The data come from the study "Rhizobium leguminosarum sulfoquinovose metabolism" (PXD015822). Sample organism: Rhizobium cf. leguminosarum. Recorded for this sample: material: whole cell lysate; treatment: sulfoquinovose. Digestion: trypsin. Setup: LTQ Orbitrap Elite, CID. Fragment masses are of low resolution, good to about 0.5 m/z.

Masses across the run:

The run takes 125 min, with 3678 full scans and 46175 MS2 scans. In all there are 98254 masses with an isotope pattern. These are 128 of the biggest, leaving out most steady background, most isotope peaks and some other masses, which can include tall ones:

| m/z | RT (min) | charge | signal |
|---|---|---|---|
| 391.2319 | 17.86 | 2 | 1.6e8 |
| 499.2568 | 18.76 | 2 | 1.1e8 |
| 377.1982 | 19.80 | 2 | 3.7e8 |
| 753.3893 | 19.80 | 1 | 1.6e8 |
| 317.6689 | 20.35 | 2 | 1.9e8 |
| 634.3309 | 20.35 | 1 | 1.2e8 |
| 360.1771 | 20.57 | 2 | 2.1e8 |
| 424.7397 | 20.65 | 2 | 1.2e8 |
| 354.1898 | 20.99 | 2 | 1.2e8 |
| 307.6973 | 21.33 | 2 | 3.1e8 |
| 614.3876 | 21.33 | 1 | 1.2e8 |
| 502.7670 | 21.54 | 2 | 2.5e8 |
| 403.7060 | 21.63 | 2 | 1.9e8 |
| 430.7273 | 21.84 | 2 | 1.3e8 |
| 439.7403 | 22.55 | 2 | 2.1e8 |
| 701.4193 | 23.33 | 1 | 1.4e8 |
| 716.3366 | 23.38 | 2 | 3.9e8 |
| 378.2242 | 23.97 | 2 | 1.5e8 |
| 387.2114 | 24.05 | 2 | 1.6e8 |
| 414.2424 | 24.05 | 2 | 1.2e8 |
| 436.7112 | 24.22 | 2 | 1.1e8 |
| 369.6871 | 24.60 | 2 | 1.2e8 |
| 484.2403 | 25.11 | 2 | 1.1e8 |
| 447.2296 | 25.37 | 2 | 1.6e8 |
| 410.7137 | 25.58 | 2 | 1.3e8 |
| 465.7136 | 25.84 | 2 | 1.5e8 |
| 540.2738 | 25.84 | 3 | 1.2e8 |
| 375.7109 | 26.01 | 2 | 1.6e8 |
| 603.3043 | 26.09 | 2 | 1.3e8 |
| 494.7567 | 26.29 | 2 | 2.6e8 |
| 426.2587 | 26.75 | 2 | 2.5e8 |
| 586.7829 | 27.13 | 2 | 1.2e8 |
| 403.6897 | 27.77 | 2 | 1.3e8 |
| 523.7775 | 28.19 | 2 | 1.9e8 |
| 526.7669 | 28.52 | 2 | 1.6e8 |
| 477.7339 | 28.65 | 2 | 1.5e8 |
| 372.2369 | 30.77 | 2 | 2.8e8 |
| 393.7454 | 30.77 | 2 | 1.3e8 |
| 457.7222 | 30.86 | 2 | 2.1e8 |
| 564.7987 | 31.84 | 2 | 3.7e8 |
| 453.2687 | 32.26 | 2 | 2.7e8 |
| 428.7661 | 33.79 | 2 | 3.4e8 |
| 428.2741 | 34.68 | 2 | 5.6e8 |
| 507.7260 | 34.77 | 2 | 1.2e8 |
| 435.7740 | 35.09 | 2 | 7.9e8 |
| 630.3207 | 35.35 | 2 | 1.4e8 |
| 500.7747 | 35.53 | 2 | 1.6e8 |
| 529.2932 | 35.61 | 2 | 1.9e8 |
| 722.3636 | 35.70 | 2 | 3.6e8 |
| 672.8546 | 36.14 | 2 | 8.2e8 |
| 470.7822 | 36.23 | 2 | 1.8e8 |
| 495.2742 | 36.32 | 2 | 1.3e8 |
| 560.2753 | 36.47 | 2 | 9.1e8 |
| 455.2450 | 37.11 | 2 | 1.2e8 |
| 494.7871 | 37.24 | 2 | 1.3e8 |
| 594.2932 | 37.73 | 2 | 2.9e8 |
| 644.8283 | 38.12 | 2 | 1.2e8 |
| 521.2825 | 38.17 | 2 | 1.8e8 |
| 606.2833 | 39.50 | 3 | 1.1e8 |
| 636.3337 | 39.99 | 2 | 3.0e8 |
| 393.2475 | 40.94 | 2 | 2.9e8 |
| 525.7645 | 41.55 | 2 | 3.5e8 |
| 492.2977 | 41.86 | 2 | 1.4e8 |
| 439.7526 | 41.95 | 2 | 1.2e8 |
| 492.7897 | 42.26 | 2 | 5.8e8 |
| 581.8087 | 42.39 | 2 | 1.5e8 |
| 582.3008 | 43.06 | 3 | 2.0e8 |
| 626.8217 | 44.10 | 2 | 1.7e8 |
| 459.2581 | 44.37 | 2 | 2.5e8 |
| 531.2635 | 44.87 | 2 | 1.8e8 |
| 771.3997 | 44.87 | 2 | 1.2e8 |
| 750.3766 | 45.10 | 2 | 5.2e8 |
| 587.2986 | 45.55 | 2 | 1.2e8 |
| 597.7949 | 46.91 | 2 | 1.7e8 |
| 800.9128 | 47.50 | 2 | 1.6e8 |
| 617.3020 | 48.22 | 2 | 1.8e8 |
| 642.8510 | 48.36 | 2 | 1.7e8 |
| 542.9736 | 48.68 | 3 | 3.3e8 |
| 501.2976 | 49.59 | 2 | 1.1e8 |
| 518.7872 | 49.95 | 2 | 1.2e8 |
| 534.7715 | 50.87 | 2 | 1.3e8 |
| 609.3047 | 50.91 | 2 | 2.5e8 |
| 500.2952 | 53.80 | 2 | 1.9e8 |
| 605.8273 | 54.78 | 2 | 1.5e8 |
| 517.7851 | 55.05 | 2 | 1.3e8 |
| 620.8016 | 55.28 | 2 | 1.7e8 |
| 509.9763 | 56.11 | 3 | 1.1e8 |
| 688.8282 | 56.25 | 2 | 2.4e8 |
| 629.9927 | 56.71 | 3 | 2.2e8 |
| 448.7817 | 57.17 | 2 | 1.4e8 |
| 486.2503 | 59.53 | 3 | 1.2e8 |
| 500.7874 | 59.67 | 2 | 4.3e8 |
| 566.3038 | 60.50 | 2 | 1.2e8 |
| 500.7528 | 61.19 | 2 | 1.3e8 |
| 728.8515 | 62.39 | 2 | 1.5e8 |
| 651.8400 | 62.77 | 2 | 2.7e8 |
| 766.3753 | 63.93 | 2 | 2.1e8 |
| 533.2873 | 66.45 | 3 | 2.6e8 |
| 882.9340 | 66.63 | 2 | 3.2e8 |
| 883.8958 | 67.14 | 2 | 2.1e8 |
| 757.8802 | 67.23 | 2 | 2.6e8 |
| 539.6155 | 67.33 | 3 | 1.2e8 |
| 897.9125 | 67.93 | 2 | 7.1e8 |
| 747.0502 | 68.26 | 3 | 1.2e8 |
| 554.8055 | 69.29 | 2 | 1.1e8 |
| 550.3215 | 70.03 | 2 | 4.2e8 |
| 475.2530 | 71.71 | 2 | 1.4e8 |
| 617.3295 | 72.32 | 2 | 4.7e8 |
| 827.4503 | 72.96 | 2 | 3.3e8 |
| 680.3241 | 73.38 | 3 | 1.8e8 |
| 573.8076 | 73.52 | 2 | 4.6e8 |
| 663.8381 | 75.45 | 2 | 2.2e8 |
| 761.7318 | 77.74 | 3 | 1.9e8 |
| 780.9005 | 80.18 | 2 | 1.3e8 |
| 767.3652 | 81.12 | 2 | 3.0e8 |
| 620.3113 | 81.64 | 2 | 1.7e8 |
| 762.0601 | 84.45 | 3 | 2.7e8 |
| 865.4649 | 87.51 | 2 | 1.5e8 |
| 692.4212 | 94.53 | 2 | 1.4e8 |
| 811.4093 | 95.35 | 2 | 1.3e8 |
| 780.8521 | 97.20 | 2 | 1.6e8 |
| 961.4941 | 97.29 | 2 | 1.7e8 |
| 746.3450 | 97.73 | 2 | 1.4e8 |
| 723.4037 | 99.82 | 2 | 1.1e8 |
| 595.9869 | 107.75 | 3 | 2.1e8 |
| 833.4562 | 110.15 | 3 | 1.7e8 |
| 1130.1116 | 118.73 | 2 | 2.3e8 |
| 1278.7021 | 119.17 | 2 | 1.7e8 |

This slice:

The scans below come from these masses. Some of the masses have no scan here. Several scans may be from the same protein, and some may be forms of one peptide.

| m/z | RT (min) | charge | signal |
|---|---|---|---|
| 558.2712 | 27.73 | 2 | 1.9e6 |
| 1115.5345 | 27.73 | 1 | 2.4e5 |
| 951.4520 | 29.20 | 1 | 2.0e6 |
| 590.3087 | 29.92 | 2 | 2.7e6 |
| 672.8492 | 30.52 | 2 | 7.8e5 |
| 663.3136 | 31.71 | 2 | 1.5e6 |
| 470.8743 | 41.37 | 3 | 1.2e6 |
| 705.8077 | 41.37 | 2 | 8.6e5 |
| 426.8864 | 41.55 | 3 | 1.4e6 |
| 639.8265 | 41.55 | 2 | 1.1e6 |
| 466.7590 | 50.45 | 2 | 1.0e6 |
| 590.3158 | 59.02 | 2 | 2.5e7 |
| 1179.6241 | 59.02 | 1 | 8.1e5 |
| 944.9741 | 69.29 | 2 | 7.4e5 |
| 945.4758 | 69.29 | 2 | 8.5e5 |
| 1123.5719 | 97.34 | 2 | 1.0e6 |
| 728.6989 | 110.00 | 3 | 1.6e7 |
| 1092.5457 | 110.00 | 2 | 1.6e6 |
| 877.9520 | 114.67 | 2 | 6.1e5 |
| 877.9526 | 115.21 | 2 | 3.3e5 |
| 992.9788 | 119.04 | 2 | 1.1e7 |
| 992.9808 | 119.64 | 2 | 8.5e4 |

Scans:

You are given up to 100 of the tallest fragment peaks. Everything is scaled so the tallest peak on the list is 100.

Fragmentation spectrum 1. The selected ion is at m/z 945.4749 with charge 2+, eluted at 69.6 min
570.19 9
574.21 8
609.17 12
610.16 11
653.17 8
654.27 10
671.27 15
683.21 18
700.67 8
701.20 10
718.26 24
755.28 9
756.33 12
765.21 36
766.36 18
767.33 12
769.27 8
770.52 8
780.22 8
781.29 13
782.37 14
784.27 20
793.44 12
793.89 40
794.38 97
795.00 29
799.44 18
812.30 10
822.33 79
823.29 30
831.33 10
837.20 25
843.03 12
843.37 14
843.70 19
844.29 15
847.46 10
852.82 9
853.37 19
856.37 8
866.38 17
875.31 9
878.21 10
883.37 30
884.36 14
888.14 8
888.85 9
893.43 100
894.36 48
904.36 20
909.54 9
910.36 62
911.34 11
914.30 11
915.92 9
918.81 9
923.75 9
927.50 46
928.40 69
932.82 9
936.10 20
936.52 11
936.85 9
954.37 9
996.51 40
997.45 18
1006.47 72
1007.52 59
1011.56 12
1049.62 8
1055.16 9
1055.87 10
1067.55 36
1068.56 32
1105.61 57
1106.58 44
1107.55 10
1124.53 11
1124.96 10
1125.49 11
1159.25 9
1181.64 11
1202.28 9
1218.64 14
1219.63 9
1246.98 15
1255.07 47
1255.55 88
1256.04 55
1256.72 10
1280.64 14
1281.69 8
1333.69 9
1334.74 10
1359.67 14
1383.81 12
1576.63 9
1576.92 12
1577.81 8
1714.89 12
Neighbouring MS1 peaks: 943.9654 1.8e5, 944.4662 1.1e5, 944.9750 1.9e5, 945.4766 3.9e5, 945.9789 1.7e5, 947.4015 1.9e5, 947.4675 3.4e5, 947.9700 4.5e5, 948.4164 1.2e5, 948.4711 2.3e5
Proposed sequence: IAQGADDIVIAGGVESMSR with an M+1 precursor (confident)
From: Acetyl-CoA acetyltransferase (A4A59_28895, A0A154IBY4, Rhizobium leguminosarum)
Ions assigned: {"y5": 609.17, "y7": 765.21, "y8": 822.33, "y9": 893.43, "y10": 1006.47, "y11": 1105.61, "y12": 1218.64, "y13": 1333.69, "y16": 1576.63, "y18++": 888.14, "b7": 671.27, "b8": 784.27, "b9": 883.37, "b10": 996.51, "b11": 1067.55, "b12": 1124.53, "b13": 1181.64, "b14": 1280.64, "b18": 1714.89, "b7-H2O": 653.17, "b7-NH3": 654.27, "b9-NH3": 866.38, "b11-H2O": 1049.62, "a8": 756.33, "prec-H2O++": 936.10, "y8 M+1": 823.29, "b9 M+1": 884.36, "y9 M+1": 894.36, "b10 M+1": 997.45, "y11 M+1": 1106.58, "y12 M+1": 1219.63, "b14 M+1": 1281.69}

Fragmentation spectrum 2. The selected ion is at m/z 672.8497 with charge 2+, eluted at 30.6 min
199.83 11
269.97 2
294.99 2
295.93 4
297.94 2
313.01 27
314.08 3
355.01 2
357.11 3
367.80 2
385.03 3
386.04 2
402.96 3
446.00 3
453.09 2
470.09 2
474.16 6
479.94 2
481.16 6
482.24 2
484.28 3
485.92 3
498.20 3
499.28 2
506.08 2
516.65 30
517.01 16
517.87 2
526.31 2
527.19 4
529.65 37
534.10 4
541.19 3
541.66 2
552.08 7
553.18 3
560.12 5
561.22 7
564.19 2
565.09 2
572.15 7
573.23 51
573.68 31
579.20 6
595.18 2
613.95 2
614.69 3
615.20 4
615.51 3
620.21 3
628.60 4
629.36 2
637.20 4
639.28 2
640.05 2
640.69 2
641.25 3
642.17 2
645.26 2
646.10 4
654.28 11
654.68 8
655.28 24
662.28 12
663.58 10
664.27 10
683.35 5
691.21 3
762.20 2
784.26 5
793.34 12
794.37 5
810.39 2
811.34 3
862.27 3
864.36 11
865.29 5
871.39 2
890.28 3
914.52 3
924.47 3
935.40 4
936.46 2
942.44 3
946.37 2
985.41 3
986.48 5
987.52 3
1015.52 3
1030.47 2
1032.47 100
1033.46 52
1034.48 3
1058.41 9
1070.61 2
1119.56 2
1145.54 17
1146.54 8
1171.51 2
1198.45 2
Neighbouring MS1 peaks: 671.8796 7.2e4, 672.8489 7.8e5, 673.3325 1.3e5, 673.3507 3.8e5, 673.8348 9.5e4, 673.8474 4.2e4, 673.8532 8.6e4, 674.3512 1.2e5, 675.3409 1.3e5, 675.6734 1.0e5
Proposed sequence: AQLPAAMTSAQQK (confident)
From: DUF4142 domain-containing protein (HLI17_24505, A0A7Y2W7F8, Rhizobium laguerreae)
Ions assigned: {"y4": 474.16, "y5": 561.22, "y6": 662.28, "y7": 793.34, "y8": 864.36, "y9": 935.40, "y10": 1032.47, "y10++": 516.65, "y11": 1145.54, "y11++": 573.23, "b3": 313.01, "b5": 481.16, "b7": 683.35, "b8": 784.26, "b9": 871.39, "b10": 942.44, "b12": 1198.45, "y6-NH3": 645.26, "b10-H2O": 924.47, "a7": 655.28, "prec-H2O++": 663.58, "b5 M+1": 482.24, "y7 M+1": 794.37, "y8 M+1": 865.29, "y9 M+1": 936.46, "y10 M+1": 1033.46, "y11 M+1": 1146.54}

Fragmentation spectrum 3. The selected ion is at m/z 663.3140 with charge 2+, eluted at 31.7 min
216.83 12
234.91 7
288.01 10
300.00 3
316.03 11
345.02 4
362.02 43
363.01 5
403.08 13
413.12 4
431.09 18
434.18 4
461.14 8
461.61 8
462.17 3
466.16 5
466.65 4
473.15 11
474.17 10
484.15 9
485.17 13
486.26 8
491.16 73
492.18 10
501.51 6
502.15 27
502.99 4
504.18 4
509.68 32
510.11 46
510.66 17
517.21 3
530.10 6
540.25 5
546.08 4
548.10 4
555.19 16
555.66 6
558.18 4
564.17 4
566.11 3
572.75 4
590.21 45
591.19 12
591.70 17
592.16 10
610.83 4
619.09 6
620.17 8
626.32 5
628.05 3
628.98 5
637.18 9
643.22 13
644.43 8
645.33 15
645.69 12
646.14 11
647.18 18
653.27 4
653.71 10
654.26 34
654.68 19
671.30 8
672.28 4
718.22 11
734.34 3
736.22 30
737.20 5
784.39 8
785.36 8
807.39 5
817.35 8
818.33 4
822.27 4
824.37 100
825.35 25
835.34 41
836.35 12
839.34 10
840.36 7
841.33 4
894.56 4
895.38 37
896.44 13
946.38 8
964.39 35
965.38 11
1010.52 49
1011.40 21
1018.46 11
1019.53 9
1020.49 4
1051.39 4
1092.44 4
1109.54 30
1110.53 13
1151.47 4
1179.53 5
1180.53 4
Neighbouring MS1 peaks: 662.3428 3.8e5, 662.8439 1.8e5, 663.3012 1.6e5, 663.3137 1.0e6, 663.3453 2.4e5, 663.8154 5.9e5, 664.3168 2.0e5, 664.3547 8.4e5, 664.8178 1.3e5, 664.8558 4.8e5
Proposed sequence: TDVDAYAVESQK (confident)
From: Acetyl-CoA acetyltransferase (A4A59_28895, A0A154IBY4, Rhizobium leguminosarum)
Ions assigned: {"y3": 362.02, "y4": 491.16, "y5": 590.21, "y7": 824.37, "y8": 895.38, "y9": 1010.52, "y10": 1109.54, "y10++": 555.19, "b3": 316.03, "b4": 431.09, "b5": 502.15, "b7": 736.22, "b8": 835.34, "b9": 964.39, "b10": 1051.39, "b11": 1179.53, "y3-NH3": 345.02, "y4-H2O": 473.15, "y10-NH3": 1092.44, "b4-H2O": 413.12, "b5-H2O": 484.15, "b5-NH3": 485.17, "b6-H2O": 647.18, "b7-H2O": 718.22, "b8-H2O": 817.35, "b9-H2O": 946.38, "a3": 288.01, "a4": 403.08, "a6": 637.18, "a11": 1151.47, "prec-H2O++": 654.26, "y3 M+1": 363.01, "y4 M+1": 492.18, "b5 M+1": 502.99, "y5 M+1": 591.19, "b7 M+1": 737.20, "b8-H2O M+1": 818.33, "y7 M+1": 825.35, "b8 M+1": 836.35, "y8 M+1": 896.44, "b9 M+1": 965.38, "y9 M+1": 1011.40, "y10 M+1": 1110.53, "b11 M+1": 1180.53}

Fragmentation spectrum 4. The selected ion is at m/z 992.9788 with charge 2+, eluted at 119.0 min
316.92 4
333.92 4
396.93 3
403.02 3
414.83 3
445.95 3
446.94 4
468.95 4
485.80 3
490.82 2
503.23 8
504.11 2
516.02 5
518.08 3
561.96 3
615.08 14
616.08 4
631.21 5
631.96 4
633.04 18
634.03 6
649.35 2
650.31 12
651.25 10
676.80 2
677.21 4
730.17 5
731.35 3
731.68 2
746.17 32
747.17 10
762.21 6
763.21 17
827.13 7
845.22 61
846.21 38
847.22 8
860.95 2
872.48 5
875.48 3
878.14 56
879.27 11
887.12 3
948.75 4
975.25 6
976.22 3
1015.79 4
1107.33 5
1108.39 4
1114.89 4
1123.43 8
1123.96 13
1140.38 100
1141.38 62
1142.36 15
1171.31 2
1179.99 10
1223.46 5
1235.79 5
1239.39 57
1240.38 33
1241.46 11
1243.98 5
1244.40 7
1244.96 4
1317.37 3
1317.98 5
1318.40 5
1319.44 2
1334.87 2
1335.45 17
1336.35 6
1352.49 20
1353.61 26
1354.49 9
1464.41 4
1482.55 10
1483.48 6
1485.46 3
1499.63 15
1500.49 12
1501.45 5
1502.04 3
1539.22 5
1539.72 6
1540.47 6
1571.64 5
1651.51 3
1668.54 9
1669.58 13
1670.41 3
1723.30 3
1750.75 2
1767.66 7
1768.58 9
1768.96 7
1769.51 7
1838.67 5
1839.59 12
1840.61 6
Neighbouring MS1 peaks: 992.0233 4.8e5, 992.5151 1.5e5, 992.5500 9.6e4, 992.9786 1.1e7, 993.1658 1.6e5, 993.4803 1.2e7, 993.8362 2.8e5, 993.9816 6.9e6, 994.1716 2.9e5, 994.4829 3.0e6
Proposed sequence: DDPSAFLVFDDIFGEVAK (confident)
From: Mannitol dehydrogenase family protein (HLI17_24945, A0A7Y2R8S6, Rhizobium laguerreae)
Ions assigned: {"y3": 316.92, "y4": 445.95, "y5": 503.23, "y6": 650.31, "y7": 763.21, "y10": 1140.38, "y11": 1239.39, "y12": 1352.49, "y12++": 676.80, "y13": 1499.63, "b4": 414.83, "b6": 633.04, "b7": 746.17, "b8": 845.22, "b10": 1107.33, "b12": 1335.45, "b13": 1482.55, "b15": 1668.54, "b16": 1767.66, "b17": 1838.67, "y10-NH3": 1123.43, "b4-H2O": 396.93, "b6-H2O": 615.08, "b8-H2O": 827.13, "b12-H2O": 1317.37, "b13-H2O": 1464.41, "y8 or y16++": 878.14, "y5 M+1": 504.11, "b6 M+1": 634.03, "b7 M+1": 747.17, "b8 M+1": 846.21, "b10 M+1": 1108.39, "y10 M+1": 1141.38, "y11 M+1": 1240.38, "b12 M+1": 1336.35, "b13 M+1": 1483.48, "y13 M+1": 1500.49, "b16 M+1": 1768.58}

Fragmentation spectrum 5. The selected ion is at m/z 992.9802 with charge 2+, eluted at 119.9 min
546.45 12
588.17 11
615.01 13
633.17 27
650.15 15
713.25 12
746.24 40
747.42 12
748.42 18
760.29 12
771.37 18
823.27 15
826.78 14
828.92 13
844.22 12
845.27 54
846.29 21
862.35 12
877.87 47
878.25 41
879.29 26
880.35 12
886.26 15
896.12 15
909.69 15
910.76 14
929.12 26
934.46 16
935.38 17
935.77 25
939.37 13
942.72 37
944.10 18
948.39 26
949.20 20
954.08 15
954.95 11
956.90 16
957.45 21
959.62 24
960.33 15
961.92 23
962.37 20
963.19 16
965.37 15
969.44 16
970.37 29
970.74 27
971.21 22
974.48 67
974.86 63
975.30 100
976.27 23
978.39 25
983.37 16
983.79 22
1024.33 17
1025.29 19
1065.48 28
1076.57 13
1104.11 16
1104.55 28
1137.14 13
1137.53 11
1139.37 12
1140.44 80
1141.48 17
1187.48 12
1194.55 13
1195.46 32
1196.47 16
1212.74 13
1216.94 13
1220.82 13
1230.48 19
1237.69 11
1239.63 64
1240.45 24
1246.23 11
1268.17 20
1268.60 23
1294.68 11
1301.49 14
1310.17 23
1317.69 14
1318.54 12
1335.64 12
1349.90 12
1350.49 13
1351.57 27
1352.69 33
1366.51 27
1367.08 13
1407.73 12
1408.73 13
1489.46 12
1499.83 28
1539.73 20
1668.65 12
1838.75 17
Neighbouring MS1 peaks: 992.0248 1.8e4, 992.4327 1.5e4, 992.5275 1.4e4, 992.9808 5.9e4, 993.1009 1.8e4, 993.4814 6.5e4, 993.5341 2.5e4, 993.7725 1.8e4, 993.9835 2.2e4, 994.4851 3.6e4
Same precursor as scan 4. The peaks in common include scan 4's b8, b15, b17, y6, y10, y11, y12 and y13.
Proposed sequence: DDPSAFLVFDDIFGEVAK (confident)
From: Mannitol dehydrogenase family protein (HLI17_24945, A0A7Y2R8S6, Rhizobium laguerreae)
Ions assigned: {"y6": 650.15, "y8": 878.25, "y10": 1140.44, "y11": 1239.63, "y12": 1352.69, "y13": 1499.83, "y16++": 877.87, "y17++": 935.38, "b6": 633.17, "b7": 746.24, "b8": 845.27, "b14": 1539.73, "b15": 1668.65, "b17": 1838.75, "b9-H2O": 974.48, "b12 or y12-NH3": 1335.64, "prec-H2O++": 983.79, "b7 M+1": 747.42, "b8 M+1": 846.29, "y8 M+1": 879.29, "y10 M+1": 1141.48, "y11 M+1": 1240.45}

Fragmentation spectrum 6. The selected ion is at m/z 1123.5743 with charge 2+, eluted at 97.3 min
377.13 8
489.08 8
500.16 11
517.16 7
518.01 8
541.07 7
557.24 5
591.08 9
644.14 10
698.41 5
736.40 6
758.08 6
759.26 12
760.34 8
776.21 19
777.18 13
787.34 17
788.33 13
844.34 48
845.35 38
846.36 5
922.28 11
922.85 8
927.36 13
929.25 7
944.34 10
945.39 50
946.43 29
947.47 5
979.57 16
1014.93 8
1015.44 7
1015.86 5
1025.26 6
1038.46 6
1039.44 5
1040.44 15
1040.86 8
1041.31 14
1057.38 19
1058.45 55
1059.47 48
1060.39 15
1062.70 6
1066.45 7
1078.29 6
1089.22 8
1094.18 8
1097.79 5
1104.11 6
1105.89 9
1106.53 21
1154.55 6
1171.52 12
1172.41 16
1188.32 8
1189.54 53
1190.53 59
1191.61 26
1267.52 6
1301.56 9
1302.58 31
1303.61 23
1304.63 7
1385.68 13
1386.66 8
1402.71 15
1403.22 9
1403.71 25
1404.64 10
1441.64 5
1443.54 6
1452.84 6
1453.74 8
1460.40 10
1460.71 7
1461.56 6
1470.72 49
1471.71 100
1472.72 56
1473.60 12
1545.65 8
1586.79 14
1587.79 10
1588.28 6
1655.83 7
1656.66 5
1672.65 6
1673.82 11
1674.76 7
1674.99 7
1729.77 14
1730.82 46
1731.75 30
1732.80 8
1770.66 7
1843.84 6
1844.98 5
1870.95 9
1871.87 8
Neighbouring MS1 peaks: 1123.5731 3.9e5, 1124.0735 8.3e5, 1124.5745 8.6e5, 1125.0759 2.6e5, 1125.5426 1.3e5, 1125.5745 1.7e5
Proposed sequence: AFANIGSDPALMLTGPVDVTEK (confident)
From: Acetyl-CoA acetyltransferase (A4A59_28895, A0A154IBY4, Rhizobium leguminosarum)
Ions assigned: {"y3": 377.13, "y5": 591.08, "y7": 787.34, "y8": 844.34, "y9": 945.39, "y10": 1058.45, "y11": 1189.54, "y12": 1302.58, "y14": 1470.72, "y16": 1672.65, "y17": 1729.77, "b5": 517.16, "b8": 776.21, "b10": 944.34, "b11": 1057.38, "b13": 1301.56, "b14": 1402.71, "b17": 1655.83, "b18": 1770.66, "y11-NH3": 1172.41, "y14-NH3": 1453.74, "b5-NH3": 500.16, "b6-NH3": 557.24, "b7-NH3": 644.14, "b8-NH3": 759.26, "b14-NH3": 1385.68, "b15-H2O": 1441.64, "b10-NH3 or y9-H2O": 927.36, "b11-NH3 or y10-H2O": 1040.44, "y11-H2O or b12-NH3": 1171.52, "y9 M+1": 946.43, "y12 M+1": 1303.61, "b14-NH3 M+1": 1386.66, "b17 M+1": 1656.66}

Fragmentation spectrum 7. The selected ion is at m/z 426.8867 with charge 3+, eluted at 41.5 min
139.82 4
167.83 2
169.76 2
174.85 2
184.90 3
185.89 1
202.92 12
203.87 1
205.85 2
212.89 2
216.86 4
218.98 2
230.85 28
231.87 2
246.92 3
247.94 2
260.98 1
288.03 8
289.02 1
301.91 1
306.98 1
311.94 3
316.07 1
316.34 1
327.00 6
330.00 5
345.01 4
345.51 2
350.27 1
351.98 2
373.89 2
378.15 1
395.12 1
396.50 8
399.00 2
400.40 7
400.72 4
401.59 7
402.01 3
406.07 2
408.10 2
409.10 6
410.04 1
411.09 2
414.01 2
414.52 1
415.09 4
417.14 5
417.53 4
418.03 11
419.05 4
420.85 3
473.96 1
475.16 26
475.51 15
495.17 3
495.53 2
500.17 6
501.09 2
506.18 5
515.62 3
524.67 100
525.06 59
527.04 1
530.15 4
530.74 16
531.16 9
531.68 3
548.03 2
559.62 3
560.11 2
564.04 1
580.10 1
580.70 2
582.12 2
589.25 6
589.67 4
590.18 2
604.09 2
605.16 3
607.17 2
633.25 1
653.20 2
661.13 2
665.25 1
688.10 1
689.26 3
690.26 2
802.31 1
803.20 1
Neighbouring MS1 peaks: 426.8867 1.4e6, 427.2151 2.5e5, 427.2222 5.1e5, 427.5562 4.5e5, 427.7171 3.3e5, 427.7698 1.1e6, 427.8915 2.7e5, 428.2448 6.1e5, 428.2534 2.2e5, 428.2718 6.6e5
Proposed sequence: TEVFIYDHVR (confident)
From: Acetyl-CoA acetyltransferase (A4A59_28895, A0A154IBY4, Rhizobium leguminosarum)
Ions assigned: {"y5": 689.26, "y7++": 475.16, "y8++": 524.67, "y9++": 589.25, "a2": 202.92, "b2 or y5+++": 230.85}

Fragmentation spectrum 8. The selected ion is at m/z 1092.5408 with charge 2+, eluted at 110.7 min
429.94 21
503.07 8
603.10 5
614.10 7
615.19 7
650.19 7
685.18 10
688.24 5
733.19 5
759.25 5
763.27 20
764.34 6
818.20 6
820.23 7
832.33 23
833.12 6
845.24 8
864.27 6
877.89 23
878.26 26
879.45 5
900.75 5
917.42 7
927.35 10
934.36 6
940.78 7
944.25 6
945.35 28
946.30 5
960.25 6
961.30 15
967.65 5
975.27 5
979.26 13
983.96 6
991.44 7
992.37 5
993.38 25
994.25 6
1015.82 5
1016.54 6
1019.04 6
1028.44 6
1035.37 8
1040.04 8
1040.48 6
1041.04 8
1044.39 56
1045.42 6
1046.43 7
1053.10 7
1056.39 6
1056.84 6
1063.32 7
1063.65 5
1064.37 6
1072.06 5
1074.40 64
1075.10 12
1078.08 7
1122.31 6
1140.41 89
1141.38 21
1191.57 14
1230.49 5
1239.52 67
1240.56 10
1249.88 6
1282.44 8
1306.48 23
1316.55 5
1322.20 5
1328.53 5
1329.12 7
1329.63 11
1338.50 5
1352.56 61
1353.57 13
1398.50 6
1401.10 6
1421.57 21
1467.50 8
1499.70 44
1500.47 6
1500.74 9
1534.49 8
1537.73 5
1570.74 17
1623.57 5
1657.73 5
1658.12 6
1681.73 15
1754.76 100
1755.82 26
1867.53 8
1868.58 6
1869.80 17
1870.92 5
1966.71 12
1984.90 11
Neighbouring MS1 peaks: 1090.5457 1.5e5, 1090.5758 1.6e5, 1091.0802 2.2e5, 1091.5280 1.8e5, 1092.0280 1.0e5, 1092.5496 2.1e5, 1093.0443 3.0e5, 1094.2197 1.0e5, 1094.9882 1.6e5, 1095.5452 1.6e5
Against scan 5, this peptide measures about 199.12 Da heavier. Shared peaks include that scan's y6, y8, y10, y11, y12, y13 and y16++. Moved by the same mass: that scan's b6 to 832.33 (b8 here), b7 to 945.35 (b9 here), b8 to 1044.39 (b10 here).
Proposed sequence: AKDDPSAFLVFDDIFGEVAK (confident)
From: Mannitol dehydrogenase family protein (HLI17_24945, A0A7Y2R8S6, Rhizobium laguerreae)
Ions assigned: {"y5": 503.07, "y6": 650.19, "y7": 763.27, "y8": 878.26, "y9": 993.38, "y10": 1140.41, "y11": 1239.52, "y12": 1352.56, "y13": 1499.70, "y14": 1570.74, "y15": 1657.73, "y16": 1754.76, "y16++": 877.89, "y17": 1869.80, "y18": 1984.90, "b4": 429.94, "b6": 614.10, "b7": 685.18, "b8": 832.33, "b9": 945.35, "b10": 1044.39, "b11": 1191.57, "b12": 1306.48, "b13": 1421.57, "b14": 1534.49, "b15": 1681.73, "b18": 1966.71, "b9-H2O": 927.35, "a9": 917.42, "y7 M+1": 764.34, "y8 M+1": 879.45, "b9 M+1": 946.30, "y9 M+1": 994.25, "b10 M+1": 1045.42, "y10 M+1": 1141.38, "y11 M+1": 1240.56, "y12 M+1": 1353.57, "y16 M+1": 1755.82, "y17 M+1": 1870.92}

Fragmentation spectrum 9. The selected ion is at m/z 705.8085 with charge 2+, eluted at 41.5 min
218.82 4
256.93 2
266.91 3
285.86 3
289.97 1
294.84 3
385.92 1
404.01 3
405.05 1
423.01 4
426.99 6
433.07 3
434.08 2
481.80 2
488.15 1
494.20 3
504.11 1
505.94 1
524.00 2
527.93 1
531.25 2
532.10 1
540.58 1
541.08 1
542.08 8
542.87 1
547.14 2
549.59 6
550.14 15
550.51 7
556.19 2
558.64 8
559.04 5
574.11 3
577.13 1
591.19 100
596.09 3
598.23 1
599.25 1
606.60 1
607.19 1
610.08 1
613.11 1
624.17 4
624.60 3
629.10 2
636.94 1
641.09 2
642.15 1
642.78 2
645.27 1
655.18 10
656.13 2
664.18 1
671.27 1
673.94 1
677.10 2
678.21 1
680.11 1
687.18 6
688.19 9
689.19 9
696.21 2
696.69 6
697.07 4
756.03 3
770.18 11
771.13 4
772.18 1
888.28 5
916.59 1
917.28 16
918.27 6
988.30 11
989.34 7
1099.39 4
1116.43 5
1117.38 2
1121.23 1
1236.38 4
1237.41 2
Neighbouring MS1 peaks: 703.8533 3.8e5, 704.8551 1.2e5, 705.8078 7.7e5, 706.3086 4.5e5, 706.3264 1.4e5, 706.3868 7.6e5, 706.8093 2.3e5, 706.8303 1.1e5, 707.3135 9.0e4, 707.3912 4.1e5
Proposed sequence: YMQAFDIDHDR (confident)
From: Acetyl-CoA acetyltransferase (A4A59_28895, A0A154IBY4, Rhizobium leguminosarum)
Ions assigned: {"y3": 426.99, "y4": 542.08, "y5": 655.18, "y6": 770.18, "y7": 917.28, "y8": 988.30, "y9": 1116.43, "y9++": 558.64, "b2": 294.84, "b3": 423.01, "b4": 494.20, "b5": 641.09, "b6": 756.03, "b10": 1236.38, "y4-H2O": 524.00, "y9-NH3": 1099.39, "a2": 266.91, "y9-H2O++ or y9-NH3++": 550.14, "prec-H2O++": 696.69, "y5 M+1": 656.13, "y6 M+1": 771.13, "y7 M+1": 918.27, "y8 M+1": 989.34, "y9 M+1": 1117.38, "b10 M+1": 1237.41}

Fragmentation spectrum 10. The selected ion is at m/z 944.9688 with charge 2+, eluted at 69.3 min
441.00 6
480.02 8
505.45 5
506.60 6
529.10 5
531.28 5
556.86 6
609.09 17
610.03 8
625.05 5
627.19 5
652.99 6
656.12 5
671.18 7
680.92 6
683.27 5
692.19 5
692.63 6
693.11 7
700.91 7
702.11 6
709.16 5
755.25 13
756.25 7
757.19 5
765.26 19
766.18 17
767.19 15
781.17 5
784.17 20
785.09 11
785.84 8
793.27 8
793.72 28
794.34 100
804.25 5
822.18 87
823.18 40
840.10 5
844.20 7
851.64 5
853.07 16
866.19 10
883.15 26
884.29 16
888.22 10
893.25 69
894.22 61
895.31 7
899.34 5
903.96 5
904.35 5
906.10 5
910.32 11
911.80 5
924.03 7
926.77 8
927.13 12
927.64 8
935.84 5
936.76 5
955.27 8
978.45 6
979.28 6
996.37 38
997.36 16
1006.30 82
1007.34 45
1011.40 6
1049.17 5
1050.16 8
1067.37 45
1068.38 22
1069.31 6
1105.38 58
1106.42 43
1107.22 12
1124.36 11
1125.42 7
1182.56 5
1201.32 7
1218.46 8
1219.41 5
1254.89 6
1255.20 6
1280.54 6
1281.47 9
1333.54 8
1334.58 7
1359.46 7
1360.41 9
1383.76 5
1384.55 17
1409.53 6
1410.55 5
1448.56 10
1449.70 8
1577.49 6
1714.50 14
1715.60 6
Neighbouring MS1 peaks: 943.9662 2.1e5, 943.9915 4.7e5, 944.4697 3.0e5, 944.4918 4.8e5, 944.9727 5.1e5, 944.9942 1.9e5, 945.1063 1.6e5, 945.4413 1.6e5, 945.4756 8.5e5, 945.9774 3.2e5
Proposed sequence: IAQGADDIVIAGGVESMSR (fairly confident)
From: Acetyl-CoA acetyltransferase (A4A59_28895, A0A154IBY4, Rhizobium leguminosarum)
Ions assigned: {"y4": 480.02, "y5": 609.09, "y7": 765.26, "y8": 822.18, "y9": 893.25, "y10": 1006.30, "y11": 1105.38, "y12": 1218.46, "y13": 1333.54, "y14": 1448.56, "y17++": 853.07, "y18++": 888.22, "b5": 441.00, "b7": 671.18, "b8": 784.17, "b9": 883.15, "b10": 996.37, "b11": 1067.37, "b12": 1124.36, "b14": 1280.54, "b15": 1409.53, "b18": 1714.50, "y8-H2O": 804.25, "b9-NH3": 866.19, "b10-NH3": 979.28, "prec-H2O++": 935.84, "y5 M+1": 610.03, "b8 M+1": 785.09, "y8 M+1": 823.18, "b9 M+1": 884.29, "b10 M+1": 997.36, "y10 M+1": 1007.34, "b11 M+1": 1068.38, "y11 M+1": 1106.42, "b12 M+1": 1125.42, "y12 M+1": 1219.41, "y13 M+1": 1334.58, "b15 M+1": 1410.55, "y14 M+1": 1449.70, "b18 M+1": 1715.60}

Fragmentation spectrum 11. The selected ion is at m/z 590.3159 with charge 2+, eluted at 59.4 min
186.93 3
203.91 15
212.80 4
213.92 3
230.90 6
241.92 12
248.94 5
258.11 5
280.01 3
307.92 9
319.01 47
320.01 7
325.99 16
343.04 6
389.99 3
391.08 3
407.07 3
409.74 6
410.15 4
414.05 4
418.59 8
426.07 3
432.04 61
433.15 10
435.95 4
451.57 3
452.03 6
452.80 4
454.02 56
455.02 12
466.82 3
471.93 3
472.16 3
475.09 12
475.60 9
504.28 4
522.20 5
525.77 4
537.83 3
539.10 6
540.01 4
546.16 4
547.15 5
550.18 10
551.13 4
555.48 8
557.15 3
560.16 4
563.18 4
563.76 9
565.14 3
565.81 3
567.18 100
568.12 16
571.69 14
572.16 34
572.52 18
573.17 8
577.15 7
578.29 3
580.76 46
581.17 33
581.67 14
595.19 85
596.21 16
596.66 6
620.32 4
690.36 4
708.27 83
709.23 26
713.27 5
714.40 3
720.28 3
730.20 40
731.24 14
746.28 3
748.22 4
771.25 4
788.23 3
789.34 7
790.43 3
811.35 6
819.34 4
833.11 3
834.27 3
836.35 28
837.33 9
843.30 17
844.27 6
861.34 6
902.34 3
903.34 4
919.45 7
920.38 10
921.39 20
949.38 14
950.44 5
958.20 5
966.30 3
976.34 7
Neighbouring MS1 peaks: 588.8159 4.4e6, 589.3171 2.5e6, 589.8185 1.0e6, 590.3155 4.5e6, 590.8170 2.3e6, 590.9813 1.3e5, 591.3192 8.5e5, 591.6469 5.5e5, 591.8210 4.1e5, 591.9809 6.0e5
Proposed sequence: ETLQLYLDGK (confident)
From: Mannitol dehydrogenase family protein (HLI17_24945, A0A7Y2R8S6, Rhizobium laguerreae)
Ions assigned: {"y2": 203.91, "y3": 319.01, "y4": 432.04, "y5": 595.19, "y6": 708.27, "y7": 836.35, "y8": 949.38, "y8++": 475.09, "b2": 230.90, "b4": 472.16, "b6": 748.22, "b7": 861.34, "b8": 976.34, "y2-NH3": 186.93, "y4-H2O": 414.05, "y5-H2O": 577.15, "b3-H2O": 325.99, "b4-H2O": 454.02, "b5-H2O": 567.18, "b6-H2O": 730.20, "b7-H2O": 843.30, "prec-H2O++": 581.17, "y4 M+1": 433.15, "y5-H2O M+1": 578.29, "y5 M+1": 596.21, "y6 M+1": 709.23, "y7 M+1": 837.33, "y8 M+1": 950.44}

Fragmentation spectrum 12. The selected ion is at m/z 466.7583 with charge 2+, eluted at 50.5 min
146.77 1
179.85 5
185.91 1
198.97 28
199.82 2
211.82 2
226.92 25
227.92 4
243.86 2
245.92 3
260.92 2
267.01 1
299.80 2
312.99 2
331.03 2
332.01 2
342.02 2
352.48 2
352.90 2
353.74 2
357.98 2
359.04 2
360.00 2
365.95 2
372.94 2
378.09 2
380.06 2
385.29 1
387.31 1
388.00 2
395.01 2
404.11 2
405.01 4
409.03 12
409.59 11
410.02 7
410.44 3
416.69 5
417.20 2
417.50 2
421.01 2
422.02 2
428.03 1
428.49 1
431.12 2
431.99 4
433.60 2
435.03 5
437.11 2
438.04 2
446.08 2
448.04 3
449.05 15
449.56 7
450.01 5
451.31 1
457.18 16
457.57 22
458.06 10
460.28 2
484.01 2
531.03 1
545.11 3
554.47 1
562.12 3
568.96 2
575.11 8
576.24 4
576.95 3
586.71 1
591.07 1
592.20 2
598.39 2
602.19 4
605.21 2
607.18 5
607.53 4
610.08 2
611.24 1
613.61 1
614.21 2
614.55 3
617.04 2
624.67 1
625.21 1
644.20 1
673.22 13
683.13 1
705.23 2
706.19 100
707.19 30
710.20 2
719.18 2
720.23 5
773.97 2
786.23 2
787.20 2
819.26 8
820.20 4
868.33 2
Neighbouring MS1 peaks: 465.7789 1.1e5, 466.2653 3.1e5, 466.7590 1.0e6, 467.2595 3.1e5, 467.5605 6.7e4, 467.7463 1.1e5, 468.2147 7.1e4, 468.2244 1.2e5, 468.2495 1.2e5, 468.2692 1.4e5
Proposed sequence: ILMEDALK (fairly confident)
From: ABC transporter substrate-binding protein (ELI03_10915, A0A4Q8Y3A6, Rhizobium leguminosarum)
Ions assigned: {"y4": 446.08, "y5": 575.11, "y6": 706.19, "y7": 819.26, "b2": 226.92, "b3": 357.98, "b5": 602.19, "b6": 673.22, "b7": 786.23, "a2": 198.97, "prec-H2O++": 457.57, "y5 M+1": 576.24, "y6 M+1": 707.19, "y7 M+1": 820.20}

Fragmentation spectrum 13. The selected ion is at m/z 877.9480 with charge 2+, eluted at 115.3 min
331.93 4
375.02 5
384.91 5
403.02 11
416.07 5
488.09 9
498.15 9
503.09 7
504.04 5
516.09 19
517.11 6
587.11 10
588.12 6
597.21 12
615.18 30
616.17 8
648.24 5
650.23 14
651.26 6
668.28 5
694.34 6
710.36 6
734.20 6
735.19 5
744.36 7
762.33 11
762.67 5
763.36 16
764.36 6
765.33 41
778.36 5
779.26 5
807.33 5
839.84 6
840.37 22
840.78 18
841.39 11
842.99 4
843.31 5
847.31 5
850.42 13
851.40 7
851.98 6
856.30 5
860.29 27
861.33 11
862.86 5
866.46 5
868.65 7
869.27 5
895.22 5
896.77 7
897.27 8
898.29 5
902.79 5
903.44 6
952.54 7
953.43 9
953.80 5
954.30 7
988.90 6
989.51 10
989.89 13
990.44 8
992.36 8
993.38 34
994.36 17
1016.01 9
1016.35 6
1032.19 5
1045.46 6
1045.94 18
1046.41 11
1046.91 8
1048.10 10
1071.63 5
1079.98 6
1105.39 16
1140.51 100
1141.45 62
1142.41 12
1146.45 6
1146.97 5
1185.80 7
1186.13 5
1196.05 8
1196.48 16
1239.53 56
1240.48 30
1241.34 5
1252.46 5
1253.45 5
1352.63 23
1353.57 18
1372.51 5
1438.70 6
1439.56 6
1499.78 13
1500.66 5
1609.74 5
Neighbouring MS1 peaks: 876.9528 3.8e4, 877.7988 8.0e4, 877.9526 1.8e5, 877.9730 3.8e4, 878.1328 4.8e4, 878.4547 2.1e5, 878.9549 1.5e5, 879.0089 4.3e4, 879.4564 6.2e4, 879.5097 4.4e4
Relative to scan 4, the neutral mass is about 230.06 Da lighter. Shared peaks include that scan's y5, y6, y7, y10, y11, y12 and y13. Shifted by that mass: scan 4's b6 to 403.02 (b4 here), b7 to 516.09 (b5 here), b8 to 615.18 (b6 here), b12 to 1105.39 (b10 here), b13 to 1252.46 (b11 here).
Proposed sequence: PSAFLVFDDIFGEVAK (fairly confident)
From: Mannitol dehydrogenase family protein (HLI17_24945, A0A7Y2R8S6, Rhizobium laguerreae)
Ions assigned: {"y5": 503.09, "y6": 650.23, "y7": 763.36, "y9": 993.38, "y10": 1140.51, "y11": 1239.53, "y12": 1352.63, "y13": 1499.78, "b4": 403.02, "b5": 516.09, "b6": 615.18, "b7": 762.33, "b9": 992.36, "b10": 1105.39, "b11": 1252.46, "b13": 1438.70, "b5-H2O": 498.15, "b6-H2O": 597.21, "b7-H2O": 744.36, "a4": 375.02, "y8-H2O or b8-NH3": 860.29, "b5 M+1": 517.11, "b6 M+1": 616.17, "y6 M+1": 651.26, "y7 M+1": 764.36, "y9 M+1": 994.36, "y10 M+1": 1141.45, "y11 M+1": 1240.48, "y12 M+1": 1353.57, "b13 M+1": 1439.56, "y13 M+1": 1500.66}

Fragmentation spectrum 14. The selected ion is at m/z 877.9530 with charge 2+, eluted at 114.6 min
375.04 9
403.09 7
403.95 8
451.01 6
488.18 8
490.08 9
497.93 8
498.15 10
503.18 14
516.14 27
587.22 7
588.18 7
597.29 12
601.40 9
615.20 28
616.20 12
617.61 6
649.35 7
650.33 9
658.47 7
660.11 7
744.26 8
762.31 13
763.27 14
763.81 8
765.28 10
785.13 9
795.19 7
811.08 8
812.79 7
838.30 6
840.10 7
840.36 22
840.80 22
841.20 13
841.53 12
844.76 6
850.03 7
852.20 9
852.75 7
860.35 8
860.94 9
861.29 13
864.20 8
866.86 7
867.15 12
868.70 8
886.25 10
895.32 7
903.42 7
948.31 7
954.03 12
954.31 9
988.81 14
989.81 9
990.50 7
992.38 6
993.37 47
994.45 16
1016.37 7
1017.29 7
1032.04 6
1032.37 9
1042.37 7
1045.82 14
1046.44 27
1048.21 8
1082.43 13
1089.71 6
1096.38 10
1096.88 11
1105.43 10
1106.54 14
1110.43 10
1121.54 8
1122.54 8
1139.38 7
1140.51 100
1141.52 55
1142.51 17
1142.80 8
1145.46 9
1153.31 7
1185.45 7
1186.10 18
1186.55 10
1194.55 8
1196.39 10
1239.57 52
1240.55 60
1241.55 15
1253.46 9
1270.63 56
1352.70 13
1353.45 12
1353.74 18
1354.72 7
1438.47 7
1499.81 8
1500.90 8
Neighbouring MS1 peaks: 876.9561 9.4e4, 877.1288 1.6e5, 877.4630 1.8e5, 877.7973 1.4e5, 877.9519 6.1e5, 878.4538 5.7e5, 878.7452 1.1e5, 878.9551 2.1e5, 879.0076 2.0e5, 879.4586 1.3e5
The same precursor as scan 13. Recurring here: that scan's y5, y6, y7, y9, y10, y11, y12 and y13.
Proposed sequence: PSAFLVFDDIFGEVAK (confident)
From: Mannitol dehydrogenase family protein (HLI17_24945, A0A7Y2R8S6, Rhizobium laguerreae)
Ions assigned: {"y5": 503.18, "y6": 650.33, "y7": 763.27, "y9": 993.37, "y10": 1140.51, "y11": 1239.57, "y12": 1352.70, "y13": 1499.81, "b4": 403.09, "b5": 516.14, "b6": 615.20, "b7": 762.31, "b9": 992.38, "b10": 1105.43, "b13": 1438.47, "b5-H2O": 498.15, "b6-H2O": 597.29, "b7-H2O": 744.26, "a4": 375.04, "a5": 488.18, "a6": 587.22, "b6 M+1": 616.20, "y9 M+1": 994.45, "y10 M+1": 1141.52, "y13 M+1": 1500.90}

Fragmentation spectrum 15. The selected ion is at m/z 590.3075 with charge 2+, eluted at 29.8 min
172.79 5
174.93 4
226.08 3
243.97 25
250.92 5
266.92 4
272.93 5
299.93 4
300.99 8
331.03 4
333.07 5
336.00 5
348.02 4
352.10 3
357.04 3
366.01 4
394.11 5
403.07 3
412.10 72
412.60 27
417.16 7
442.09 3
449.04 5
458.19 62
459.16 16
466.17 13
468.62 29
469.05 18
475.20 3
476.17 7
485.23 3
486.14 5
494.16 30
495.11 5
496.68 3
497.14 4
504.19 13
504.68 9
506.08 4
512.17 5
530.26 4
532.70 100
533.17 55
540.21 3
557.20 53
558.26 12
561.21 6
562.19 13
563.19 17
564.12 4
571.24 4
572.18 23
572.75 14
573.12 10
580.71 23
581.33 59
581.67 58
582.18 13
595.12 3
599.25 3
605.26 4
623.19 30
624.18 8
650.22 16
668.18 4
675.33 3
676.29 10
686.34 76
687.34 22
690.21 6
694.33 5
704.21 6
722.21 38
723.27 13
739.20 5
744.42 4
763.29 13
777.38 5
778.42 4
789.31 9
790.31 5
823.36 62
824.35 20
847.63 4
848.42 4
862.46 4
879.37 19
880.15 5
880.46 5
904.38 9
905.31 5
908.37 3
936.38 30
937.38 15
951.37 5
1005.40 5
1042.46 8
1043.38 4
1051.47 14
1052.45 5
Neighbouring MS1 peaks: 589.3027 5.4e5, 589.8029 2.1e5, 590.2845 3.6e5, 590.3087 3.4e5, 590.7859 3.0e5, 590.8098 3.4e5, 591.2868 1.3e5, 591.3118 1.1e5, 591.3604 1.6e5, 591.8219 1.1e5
Proposed sequence: DGALHEVPSVR (confident)
From: Acetyl-CoA acetyltransferase (A4A59_28895, A0A154IBY4, Rhizobium leguminosarum)
Ions assigned: {"y4": 458.19, "y5": 557.20, "y6": 686.34, "y7": 823.36, "y7++": 412.10, "y8": 936.38, "y8++": 468.62, "y9++": 504.19, "y10++": 532.70, "b3": 243.97, "b4": 357.04, "b5": 494.16, "b6": 623.19, "b7": 722.21, "b10": 1005.40, "y5-NH3": 540.21, "b3-H2O": 226.08, "b5-H2O": 476.17, "b6-H2O": 605.26, "b7-H2O": 704.21, "a5": 466.17, "prec-H2O++": 581.33, "y4 M+1": 459.16, "b5 M+1": 495.11, "y5 M+1": 558.26, "b6 M+1": 624.18, "y6 M+1": 687.34, "b7 M+1": 723.27, "y7 M+1": 824.35, "y8 M+1": 937.38}

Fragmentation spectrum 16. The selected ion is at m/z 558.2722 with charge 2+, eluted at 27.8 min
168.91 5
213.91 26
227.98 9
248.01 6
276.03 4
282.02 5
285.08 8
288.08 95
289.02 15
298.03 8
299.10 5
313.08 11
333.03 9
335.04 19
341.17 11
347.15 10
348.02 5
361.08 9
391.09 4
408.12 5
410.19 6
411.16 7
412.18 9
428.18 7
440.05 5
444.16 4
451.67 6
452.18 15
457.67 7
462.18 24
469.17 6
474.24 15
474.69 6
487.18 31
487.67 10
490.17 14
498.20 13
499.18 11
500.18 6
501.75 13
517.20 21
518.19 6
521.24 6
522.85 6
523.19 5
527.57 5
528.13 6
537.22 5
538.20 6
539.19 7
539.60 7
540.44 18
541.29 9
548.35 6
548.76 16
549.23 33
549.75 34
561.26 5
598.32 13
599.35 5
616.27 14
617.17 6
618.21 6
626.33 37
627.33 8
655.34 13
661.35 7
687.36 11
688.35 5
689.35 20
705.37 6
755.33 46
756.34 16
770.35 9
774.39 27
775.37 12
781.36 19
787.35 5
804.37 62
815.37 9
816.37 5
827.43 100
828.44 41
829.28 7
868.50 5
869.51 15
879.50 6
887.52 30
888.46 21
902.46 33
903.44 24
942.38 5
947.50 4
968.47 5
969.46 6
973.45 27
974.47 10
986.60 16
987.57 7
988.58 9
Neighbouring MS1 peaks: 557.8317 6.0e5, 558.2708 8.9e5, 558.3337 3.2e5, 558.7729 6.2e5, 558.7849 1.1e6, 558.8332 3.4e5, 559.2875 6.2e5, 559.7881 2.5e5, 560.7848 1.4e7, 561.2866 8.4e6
Proposed sequence: AAAFEAGYSTK (confident)
From: Acetyl-CoA acetyltransferase (A4A59_28895, A0A154IBY4, Rhizobium leguminosarum)
Ions assigned: {"y3": 335.04, "y4": 498.20, "y6": 626.33, "y7": 755.33, "y8": 902.46, "y8++": 451.67, "y9": 973.45, "y9++": 487.18, "b4": 361.08, "b5": 490.17, "b6": 561.26, "b8": 781.36, "b9": 868.50, "b10": 969.46, "y5-H2O": 537.22, "y5-NH3": 538.20, "a5": 462.18, "prec-H2O++": 549.75, "y6 M+1": 627.33, "y7 M+1": 756.34, "y8 M+1": 903.44, "y9 M+1": 974.47}

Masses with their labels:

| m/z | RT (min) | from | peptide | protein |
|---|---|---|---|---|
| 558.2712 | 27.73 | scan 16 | AAAFEAGYSTK | Acetyl-CoA acetyltransferase (A0A154IBY4) |
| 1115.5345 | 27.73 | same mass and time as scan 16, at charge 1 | AAAFEAGYSTK | Acetyl-CoA acetyltransferase (A0A154IBY4) |
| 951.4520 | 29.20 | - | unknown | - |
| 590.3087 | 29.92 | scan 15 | DGALHEVPSVR | Acetyl-CoA acetyltransferase (A0A154IBY4) |
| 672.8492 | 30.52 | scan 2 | AQLPAAMTSAQQK | DUF4142 domain-containing protein (A0A7Y2W7F8) |
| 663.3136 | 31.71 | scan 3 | TDVDAYAVESQK | Acetyl-CoA acetyltransferase (A0A154IBY4) |
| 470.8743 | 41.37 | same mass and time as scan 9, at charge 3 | YMQAFDIDHDR | Acetyl-CoA acetyltransferase (A0A154IBY4) |
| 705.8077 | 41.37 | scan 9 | YMQAFDIDHDR | Acetyl-CoA acetyltransferase (A0A154IBY4) |
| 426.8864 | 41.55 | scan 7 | TEVFIYDHVR | Acetyl-CoA acetyltransferase (A0A154IBY4) |
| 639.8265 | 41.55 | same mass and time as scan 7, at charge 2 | TEVFIYDHVR | Acetyl-CoA acetyltransferase (A0A154IBY4) |
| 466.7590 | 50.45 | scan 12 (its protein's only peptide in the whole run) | ILMEDALK | ABC transporter substrate-binding protein (A0A4Q8Y3A6) (rests on one peptide) |
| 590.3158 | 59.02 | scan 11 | ETLQLYLDGK | Mannitol dehydrogenase family protein (A0A7Y2R8S6) |
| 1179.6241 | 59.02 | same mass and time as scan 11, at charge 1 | ETLQLYLDGK | Mannitol dehydrogenase family protein (A0A7Y2R8S6) |
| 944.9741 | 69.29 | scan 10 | IAQGADDIVIAGGVESMSR | Acetyl-CoA acetyltransferase (A0A154IBY4) |
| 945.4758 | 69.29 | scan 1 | IAQGADDIVIAGGVESMSR with an M+1 precursor | Acetyl-CoA acetyltransferase (A0A154IBY4) |
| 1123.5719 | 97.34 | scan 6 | AFANIGSDPALMLTGPVDVTEK | Acetyl-CoA acetyltransferase (A0A154IBY4) |
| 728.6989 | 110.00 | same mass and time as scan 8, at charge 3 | AKDDPSAFLVFDDIFGEVAK | Mannitol dehydrogenase family protein (A0A7Y2R8S6) |
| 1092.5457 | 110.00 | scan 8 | AKDDPSAFLVFDDIFGEVAK | Mannitol dehydrogenase family protein (A0A7Y2R8S6) |
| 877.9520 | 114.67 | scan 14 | PSAFLVFDDIFGEVAK | Mannitol dehydrogenase family protein (A0A7Y2R8S6) |
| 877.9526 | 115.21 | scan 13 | PSAFLVFDDIFGEVAK | Mannitol dehydrogenase family protein (A0A7Y2R8S6) |
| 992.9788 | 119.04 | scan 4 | DDPSAFLVFDDIFGEVAK | Mannitol dehydrogenase family protein (A0A7Y2R8S6) |
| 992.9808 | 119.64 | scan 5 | DDPSAFLVFDDIFGEVAK | Mannitol dehydrogenase family protein (A0A7Y2R8S6) |

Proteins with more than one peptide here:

- Scans 1, 3, 6, 7, 9, 10, 15 and 16: 7 peptides of Acetyl-CoA acetyltransferase (A4A59_28895, A0A154IBY4, Rhizobium leguminosarum). These scans cover residues 2-11, 20-30, 71-81, 105-123, 164-175, 287-308 and 336-346 of its 402 residues.
- Scans 4, 5, 8, 11, 13 and 14: 4 peptides of Mannitol dehydrogenase family protein (HLI17_24945, A0A7Y2R8S6, Rhizobium laguerreae). These scans cover residues 440-459 and 481-490 of its 493 residues.